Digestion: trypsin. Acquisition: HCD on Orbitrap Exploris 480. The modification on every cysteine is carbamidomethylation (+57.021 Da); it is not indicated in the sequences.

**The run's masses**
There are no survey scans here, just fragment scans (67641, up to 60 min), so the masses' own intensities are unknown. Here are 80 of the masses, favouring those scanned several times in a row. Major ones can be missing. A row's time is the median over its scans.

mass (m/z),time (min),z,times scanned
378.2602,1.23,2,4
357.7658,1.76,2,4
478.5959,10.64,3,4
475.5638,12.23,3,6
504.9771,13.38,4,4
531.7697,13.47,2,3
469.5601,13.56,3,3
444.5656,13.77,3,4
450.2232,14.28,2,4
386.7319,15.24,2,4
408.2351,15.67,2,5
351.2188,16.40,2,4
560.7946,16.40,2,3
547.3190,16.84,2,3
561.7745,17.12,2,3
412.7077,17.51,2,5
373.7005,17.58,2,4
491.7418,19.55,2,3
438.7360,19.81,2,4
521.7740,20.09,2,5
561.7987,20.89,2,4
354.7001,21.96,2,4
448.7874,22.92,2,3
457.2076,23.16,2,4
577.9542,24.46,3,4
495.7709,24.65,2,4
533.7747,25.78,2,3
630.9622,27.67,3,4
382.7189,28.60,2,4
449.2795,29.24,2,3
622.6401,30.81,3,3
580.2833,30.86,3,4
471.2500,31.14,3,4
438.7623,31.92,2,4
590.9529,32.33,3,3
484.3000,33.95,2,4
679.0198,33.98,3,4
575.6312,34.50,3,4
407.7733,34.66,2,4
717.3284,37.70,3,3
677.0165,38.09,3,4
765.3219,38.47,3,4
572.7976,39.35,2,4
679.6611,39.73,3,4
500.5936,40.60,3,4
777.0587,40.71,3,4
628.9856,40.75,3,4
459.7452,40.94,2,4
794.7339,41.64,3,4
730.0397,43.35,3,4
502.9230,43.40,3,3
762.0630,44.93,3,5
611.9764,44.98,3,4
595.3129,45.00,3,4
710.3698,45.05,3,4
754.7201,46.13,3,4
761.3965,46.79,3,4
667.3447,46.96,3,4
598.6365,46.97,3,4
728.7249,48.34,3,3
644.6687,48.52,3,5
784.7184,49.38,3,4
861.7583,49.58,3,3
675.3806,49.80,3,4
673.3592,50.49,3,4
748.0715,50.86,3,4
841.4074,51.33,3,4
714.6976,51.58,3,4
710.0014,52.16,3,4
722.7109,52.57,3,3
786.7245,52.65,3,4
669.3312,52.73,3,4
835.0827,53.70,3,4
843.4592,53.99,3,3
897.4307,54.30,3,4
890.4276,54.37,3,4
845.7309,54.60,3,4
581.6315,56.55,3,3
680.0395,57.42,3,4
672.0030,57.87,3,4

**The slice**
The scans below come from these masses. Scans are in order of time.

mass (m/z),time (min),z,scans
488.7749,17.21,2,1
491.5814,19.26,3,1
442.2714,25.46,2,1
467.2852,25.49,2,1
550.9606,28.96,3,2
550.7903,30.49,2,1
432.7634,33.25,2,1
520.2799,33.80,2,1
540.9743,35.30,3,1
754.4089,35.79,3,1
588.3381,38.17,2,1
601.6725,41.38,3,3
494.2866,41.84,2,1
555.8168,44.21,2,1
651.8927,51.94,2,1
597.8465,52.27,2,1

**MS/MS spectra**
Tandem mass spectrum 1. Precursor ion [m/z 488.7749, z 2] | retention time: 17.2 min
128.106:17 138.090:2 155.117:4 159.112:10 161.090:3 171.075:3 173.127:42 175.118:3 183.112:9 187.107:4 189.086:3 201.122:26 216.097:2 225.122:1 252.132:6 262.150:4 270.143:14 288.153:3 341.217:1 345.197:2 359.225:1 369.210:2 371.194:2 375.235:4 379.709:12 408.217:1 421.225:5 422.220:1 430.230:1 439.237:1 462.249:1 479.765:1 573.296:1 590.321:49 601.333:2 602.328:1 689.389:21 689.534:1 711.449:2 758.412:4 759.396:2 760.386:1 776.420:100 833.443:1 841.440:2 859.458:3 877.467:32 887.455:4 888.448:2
Identified fragments:
159.112: SV-CO internal
161.090: TS-CO internal
171.075: TS-H2O internal
173.127: a(2)
175.118: y(1)
183.112: b(2)-H2O
187.107: SV internal
189.086: TS internal
201.122: b(2)
216.097: TN internal
262.150: y(2)
270.143: b(3)-H2O
288.153: b(3)
345.197: y(6) 2+
369.210: b(4)-H2O
375.235: y(3)
379.709: y(7)-H2O 2+
430.230: y(8)-H2O 2+
439.237: y(8) 2+
479.765: precursor-H2O 2+
573.296: y(5)-NH3
590.321: y(5)
689.389: y(6)
758.412: y(7)-H2O
759.396: y(7)-NH3
776.420: y(7)
859.458: y(8)-H2O
877.467: y(8)
Peptide: VTSVTNLSR [99%]

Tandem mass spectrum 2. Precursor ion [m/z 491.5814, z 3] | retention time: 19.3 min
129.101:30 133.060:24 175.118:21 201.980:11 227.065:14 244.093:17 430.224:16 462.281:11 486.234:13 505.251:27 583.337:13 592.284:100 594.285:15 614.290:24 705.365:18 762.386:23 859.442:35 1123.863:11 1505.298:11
Identified fragments:
175.118: y(1)
227.065: b(2)-NH3
244.093: b(2)
430.224: y(8) 2+
486.234: b(4)
505.251: y(4)
592.284: y(5)
614.290: b(5)
705.365: y(6)
762.386: y(7)
859.442: y(8)
Peptide: DQNKQPGLSGCLR [99%]

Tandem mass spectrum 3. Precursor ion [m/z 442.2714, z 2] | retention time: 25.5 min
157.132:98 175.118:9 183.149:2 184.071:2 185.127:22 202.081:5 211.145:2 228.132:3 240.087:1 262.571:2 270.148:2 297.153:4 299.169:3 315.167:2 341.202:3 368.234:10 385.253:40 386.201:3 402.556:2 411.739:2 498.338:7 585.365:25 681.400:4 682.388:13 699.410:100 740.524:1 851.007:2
Identified fragments:
157.132: a(2)
175.118: y(1)
184.071: NS-H2O internal
185.127: b(2)
202.081: NS internal
228.132: IN internal
297.153: INS-H2O internal
299.169: b(3)
315.167: INS internal
341.202: y(6)-H2O 2+
385.253: y(3)
386.201: b(4)
498.338: y(4)
585.365: y(5)
681.400: y(6)-H2O
682.388: y(6)-NH3
699.410: y(6)
Peptide: AINSIPLR [50%] or AINSIPIR [50%]

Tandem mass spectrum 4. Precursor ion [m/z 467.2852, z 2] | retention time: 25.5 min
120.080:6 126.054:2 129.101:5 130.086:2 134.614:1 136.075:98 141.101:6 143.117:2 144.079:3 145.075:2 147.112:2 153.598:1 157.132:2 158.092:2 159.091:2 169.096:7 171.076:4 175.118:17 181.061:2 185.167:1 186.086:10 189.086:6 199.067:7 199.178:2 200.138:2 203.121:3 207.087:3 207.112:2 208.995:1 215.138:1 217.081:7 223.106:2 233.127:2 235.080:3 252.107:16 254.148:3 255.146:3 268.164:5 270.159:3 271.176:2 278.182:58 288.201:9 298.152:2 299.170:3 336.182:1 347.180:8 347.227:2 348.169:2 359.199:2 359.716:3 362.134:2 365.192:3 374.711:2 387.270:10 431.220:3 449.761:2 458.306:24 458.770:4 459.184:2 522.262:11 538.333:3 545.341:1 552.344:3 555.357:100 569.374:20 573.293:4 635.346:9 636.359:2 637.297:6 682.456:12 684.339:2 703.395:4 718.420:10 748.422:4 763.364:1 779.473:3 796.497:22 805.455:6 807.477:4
Identified fragments:
158.092: y(1)-NH3
175.118: y(1)
235.080: b(2)-NH3
252.107: b(2)
271.176: y(2)-NH3
288.201: y(2)
347.180: b(3)-H2O
365.192: b(3)
458.770: precursor-NH3 2+
552.344: y(5)-NH3
569.374: y(5)
682.456: y(6)
779.473: y(7)-NH3
796.497: y(7)
Peptide: HNLPLALR [95%]

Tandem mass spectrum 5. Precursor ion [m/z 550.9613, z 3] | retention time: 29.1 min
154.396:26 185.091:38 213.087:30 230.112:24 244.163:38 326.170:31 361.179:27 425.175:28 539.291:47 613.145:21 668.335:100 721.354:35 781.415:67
Identified fragments:
185.091: a(2)
213.087: b(2)
230.112: TQ internal
244.163: y(2)
326.170: b(3)
425.175: ETGH internal
539.291: y(5)
668.335: y(6)
781.415: y(7)
Peptide: DPITQTTLIETGHPK [90%]

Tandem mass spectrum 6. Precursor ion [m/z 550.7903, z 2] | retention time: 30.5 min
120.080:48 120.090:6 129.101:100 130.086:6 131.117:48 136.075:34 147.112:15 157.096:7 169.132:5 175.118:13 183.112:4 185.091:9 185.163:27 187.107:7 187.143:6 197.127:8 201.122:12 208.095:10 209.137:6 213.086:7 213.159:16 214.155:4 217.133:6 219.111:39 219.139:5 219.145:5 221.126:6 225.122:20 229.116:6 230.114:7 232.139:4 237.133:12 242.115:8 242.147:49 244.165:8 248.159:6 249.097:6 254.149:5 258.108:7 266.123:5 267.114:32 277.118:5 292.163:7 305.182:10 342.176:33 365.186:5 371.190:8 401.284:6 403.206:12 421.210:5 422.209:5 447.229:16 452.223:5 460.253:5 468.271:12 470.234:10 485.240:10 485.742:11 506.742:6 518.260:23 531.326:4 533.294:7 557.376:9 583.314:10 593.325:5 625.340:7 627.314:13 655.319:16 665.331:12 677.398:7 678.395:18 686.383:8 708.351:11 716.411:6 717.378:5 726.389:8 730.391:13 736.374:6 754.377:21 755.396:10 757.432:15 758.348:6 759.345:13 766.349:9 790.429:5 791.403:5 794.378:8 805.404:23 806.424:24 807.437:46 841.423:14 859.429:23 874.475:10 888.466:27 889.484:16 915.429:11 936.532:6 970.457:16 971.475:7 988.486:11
Identified fragments: no assignments
Peptide: no reliable match

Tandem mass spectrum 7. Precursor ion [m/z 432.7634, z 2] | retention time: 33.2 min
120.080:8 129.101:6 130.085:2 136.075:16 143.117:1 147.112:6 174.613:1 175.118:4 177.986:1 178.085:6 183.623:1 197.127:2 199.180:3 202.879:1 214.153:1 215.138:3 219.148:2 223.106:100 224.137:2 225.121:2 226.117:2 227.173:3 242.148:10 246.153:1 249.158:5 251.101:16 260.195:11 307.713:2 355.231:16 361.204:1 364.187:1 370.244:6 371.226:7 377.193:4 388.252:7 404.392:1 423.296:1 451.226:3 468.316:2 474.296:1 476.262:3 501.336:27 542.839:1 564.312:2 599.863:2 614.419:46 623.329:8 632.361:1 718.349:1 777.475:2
Identified fragments:
129.101: y(1)-H2O
130.085: y(1)-NH3
136.075: immonium Y
147.112: y(1)
199.180: IL-CO internal
214.153: LQ-CO internal
223.106: a(2)
227.173: IL internal
242.148: LQ internal
251.101: b(2)
260.195: y(2)
307.713: y(5) 2+
355.231: ILQ internal
364.187: b(3)
370.244: y(3)-H2O
371.226: y(3)-NH3
388.252: y(3)
468.316: ILQL internal
501.336: y(4)
614.419: y(5)
777.475: y(6)
Peptide: SYILQLK [95%]

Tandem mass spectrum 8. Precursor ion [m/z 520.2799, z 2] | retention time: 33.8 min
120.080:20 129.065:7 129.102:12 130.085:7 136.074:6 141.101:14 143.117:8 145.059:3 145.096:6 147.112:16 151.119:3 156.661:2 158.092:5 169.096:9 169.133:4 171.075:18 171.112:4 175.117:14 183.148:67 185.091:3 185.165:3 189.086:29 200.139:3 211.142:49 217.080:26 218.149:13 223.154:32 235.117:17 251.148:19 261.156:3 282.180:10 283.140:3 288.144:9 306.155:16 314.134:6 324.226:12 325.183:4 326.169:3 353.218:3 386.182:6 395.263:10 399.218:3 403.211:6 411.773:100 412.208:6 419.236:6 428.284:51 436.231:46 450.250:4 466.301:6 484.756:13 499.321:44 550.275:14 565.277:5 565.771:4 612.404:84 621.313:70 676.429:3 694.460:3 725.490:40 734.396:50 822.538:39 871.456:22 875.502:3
Identified fragments:
120.080: immonium F
141.101: a(2)
158.092: y(1)-NH3
169.096: b(2)
175.117: y(1)
288.144: b(3)-H2O
306.155: b(3)
386.182: y(3)-NH3
403.211: y(3)
419.236: b(4)
436.231: y(7) 2+
484.756: y(8) 2+
550.275: y(4)
621.313: y(5)
734.396: b(7)
871.456: y(7)
Peptide: APHIAFPMR [99%]

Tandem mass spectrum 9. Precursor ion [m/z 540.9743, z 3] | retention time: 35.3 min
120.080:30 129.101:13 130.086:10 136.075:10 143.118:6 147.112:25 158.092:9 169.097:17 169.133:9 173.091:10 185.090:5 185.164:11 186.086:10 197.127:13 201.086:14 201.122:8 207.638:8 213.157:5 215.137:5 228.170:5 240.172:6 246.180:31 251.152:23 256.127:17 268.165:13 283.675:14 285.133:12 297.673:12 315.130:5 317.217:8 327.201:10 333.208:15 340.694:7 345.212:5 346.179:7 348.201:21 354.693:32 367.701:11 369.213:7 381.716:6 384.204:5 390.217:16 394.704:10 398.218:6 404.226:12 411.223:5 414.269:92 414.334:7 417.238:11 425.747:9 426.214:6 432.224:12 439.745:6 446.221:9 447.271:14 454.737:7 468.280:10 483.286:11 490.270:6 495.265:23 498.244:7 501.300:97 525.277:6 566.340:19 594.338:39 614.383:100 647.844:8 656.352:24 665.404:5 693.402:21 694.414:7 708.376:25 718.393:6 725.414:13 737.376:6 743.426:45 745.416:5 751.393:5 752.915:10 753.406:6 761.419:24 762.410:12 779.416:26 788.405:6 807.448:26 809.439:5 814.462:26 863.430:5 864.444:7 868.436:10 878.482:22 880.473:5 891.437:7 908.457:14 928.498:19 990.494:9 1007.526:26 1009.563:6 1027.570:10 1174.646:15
Identified fragments:
120.080: immonium F
129.101: y(1)-H2O
130.086: y(1)-NH3
147.112: y(1)
169.133: a(2)
197.127: b(2)
207.638: y(4) 2+
228.170: y(2)-H2O
246.180: y(2)
251.152: y(5) 2+
256.127: SPA internal
268.165: PAV internal
297.673: b(5) 2+
315.130: NAE internal
317.217: y(3)
345.212: b(6)-H2O 2+
348.201: PLH internal
398.218: LHF internal
414.269: y(4)
447.271: b(4)
483.286: y(5)-H2O
495.265: PLHF internal
501.300: y(5)
566.340: a(5)
594.338: b(5)
647.844: y(12)-NH3 2+
656.352: y(12) 2+
761.419: y(14) 2+
1009.563: y(10)-H2O
1027.570: y(10)
1174.646: y(11)
Peptide: VPLHFINAEVSPAVK [99%]

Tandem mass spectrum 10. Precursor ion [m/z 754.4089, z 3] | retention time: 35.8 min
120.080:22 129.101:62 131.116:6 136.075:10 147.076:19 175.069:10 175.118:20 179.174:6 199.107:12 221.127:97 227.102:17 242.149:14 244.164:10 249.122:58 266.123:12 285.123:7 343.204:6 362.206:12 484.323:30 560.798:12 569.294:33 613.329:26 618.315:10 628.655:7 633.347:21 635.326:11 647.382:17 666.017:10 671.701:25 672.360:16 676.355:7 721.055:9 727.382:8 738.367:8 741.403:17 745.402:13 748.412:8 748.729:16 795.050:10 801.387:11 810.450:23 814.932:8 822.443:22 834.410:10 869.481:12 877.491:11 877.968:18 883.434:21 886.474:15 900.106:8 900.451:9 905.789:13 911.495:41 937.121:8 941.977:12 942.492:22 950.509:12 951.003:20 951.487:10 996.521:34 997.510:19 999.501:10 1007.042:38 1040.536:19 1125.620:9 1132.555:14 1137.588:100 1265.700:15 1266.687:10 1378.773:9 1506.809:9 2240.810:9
Identified fragments: no assignments
Peptide: no confident match

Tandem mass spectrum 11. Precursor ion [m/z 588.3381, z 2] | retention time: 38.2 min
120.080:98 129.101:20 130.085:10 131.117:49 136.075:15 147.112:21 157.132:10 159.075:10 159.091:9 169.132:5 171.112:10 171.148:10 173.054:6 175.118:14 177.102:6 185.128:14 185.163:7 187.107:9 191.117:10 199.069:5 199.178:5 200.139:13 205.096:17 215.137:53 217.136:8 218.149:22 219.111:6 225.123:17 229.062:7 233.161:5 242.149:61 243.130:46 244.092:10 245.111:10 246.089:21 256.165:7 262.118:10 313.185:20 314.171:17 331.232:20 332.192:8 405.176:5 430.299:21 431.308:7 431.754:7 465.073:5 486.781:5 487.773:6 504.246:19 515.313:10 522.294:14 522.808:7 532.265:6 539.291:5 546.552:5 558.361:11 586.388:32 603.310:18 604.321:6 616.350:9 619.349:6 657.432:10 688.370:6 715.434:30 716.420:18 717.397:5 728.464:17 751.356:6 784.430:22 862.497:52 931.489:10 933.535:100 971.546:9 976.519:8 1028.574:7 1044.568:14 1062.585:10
Identified fragments:
120.080: immonium F
129.101: y(1)-H2O
130.085: y(1)-NH3
147.112: y(1)
157.132: IA-CO internal
185.128: IA internal
191.117: AF-CO internal
200.139: y(2)-H2O
218.149: y(2)
219.111: AF internal
225.123: b(2)-NH3
242.149: b(2)
256.165: GVV internal
313.185: b(3)
331.232: y(3)
405.176: AFEG internal
430.299: y(4)
431.754: y(8) 2+
522.294: y(10)-H2O 2+
586.388: y(6)
715.434: y(7)
862.497: y(8)
933.535: y(9)
1028.574: b(10)
1044.568: y(10)-NH3
Peptide: LQAFEGVVIAK with an M+1 precursor [45%] or LQ(deam)AFEGVVIAK [45%]

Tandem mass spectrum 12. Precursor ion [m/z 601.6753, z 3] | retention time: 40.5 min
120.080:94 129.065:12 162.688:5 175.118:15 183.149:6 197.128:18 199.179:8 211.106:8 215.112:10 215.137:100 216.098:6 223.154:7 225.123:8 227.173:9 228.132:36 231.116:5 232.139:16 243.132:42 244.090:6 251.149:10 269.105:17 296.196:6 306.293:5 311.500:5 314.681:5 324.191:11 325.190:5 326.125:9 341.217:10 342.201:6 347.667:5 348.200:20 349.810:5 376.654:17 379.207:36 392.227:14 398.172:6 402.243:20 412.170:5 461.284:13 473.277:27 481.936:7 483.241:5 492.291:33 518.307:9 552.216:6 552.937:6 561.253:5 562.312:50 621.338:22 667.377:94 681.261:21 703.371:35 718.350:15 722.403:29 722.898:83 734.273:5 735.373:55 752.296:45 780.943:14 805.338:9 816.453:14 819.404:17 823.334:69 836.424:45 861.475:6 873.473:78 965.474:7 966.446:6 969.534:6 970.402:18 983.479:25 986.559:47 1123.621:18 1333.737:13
Identified fragments:
129.065: AG internal
175.118: y(1)
215.137: a(2)
223.154: LH-CO internal
225.123: b(2)-H2O
228.132: VQ internal
243.132: b(2)
251.149: LH internal
324.191: b(3)-H2O
341.217: IVQ internal
342.201: b(3)
348.200: PLH internal
402.243: y(4)
461.284: PLHL internal
473.277: y(5)
518.307: PLHLG internal
562.312: y(11) 2+
667.377: y(13) 2+
703.371: y(7)
722.403: y(14)-H2O 2+
722.898: y(14)-NH3 2+
780.943: y(15) 2+
816.453: y(8)
873.473: y(9)
986.559: y(10)
1123.621: y(11)
1333.737: y(13)
Peptide: EIVQPLHLGITEAGGLR [98%]
Further peaks fit a co-eluting peptide: MHGPEEAAFTNELFGR (3+, m/z 602.61): y(2) 232.139, b(2) 269.105, b(3) 326.125, y(3) 379.207, y(4) 492.291, b(5) 552.216, b(6) 681.261, y(6) 735.373, b(7) 752.296, b(8) 823.334, y(7) 836.424, b(9) 970.402

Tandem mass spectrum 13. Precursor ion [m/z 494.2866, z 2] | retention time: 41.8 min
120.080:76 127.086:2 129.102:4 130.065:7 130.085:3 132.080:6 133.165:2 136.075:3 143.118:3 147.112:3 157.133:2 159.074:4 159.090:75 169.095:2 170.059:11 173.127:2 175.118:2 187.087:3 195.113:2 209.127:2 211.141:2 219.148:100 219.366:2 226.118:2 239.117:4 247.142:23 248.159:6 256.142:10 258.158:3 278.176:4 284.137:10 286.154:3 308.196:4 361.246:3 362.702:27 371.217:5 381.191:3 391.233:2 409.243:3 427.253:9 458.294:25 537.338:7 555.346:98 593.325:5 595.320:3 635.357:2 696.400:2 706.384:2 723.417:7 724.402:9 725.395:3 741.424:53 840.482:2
Identified fragments:
120.080: immonium F
129.102: y(1)-H2O
130.085: y(1)-NH3
147.112: y(1)
159.090: immonium W
195.113: PP internal
211.141: PL internal
219.148: a(2)
247.142: b(2)
248.159: y(2)
256.142: WP-CO internal
258.158: VW-CO internal
278.176: y(5) 2+
284.137: WP internal
286.154: VW internal
308.196: PPL internal
361.246: y(3)
362.702: y(6)-NH3 2+
371.217: y(6) 2+
381.191: WPP internal
409.243: PPLT internal
458.294: y(4)
537.338: y(5)-H2O
555.346: y(5)
723.417: y(6)-H2O
724.402: y(6)-NH3
741.424: y(6)
Peptide: FVWPPLTK [99%]

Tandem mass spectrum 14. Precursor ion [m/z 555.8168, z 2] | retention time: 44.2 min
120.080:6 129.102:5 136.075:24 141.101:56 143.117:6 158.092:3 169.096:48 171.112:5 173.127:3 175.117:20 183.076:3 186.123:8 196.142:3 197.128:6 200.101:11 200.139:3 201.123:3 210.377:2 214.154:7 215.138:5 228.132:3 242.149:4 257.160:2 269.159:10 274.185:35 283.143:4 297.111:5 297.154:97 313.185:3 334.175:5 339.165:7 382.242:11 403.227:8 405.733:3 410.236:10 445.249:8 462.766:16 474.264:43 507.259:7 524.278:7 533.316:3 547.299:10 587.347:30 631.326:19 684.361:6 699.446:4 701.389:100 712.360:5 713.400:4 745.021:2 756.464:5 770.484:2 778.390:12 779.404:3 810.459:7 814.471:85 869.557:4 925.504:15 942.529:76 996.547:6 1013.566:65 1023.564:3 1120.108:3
Identified fragments:
141.101: a(2)
158.092: y(1)-NH3
169.096: b(2)
175.117: y(1)
200.101: AQ internal
200.139: IN-CO internal
214.154: QI-CO internal
228.132: IN internal
242.149: QI internal
257.160: y(2)-NH3
269.159: a(3)
274.185: y(2)
297.154: b(3)
313.185: AQI internal
382.242: a(4)
403.227: y(3)
410.236: b(4)
462.766: y(8)-H2O 2+
474.264: y(4)
524.278: b(5)
547.299: precursor-NH3 2+
587.347: y(5)
684.361: y(6)-NH3
701.389: y(6)
814.471: y(7)
925.504: y(8)-NH3
942.529: y(8)
996.547: y(9)-NH3
1013.566: y(9)
Peptide: PAQINIAEVR [99%]

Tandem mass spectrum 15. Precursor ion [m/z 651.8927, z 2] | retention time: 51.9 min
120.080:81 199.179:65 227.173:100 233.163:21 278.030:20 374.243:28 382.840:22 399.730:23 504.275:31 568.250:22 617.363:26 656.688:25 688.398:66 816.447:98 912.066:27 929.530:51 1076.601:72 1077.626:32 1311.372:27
Identified fragments:
120.080: immonium F
199.179: a(2)
227.173: b(2)
374.243: b(3)
399.730: y(7)-H2O 2+
504.275: y(4)
617.363: y(5)
688.398: y(6)
816.447: y(7)
929.530: y(8)
1076.601: y(9)
Peptide: LLFIQAIETVR [99%]

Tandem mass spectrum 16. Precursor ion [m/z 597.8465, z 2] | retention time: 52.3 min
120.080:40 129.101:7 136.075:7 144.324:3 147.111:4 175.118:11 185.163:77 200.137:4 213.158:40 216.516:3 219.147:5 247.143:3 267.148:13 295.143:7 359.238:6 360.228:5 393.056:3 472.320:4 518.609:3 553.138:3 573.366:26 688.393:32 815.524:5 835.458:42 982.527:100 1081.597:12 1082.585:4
Identified fragments:
120.080: immonium F
175.118: y(1)
185.163: a(2)
213.158: b(2)
219.147: VF-CO internal
247.143: VF internal
267.148: FF-CO internal
295.143: FF internal
359.238: y(3)
360.228: b(3)
472.320: y(4)
573.366: y(5)
688.393: y(6)
835.458: y(7)
982.527: y(8)
1081.597: y(9)
Peptide: IVFFDTLLAR [99%]

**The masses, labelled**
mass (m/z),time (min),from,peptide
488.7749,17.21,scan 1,VTSVTNLSR
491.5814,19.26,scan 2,DQNKQPGLSGCLR
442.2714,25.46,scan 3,AINSIPLR (I or L uncertain)
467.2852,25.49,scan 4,HNLPLALR
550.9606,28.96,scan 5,DPITQTTLIETGHPK
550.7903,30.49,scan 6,no label
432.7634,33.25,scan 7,SYILQLK
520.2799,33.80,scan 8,APHIAFPMR
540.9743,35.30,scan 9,VPLHFINAEVSPAVK
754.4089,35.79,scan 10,no label
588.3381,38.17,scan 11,LQAFEGVVIAK with an M+1 precursor (uncertain)
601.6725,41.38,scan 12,EIVQPLHLGITEAGGLR
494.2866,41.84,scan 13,FVWPPLTK
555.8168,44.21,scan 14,PAQINIAEVR
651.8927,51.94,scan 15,LLFIQAIETVR
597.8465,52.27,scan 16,IVFFDTLLAR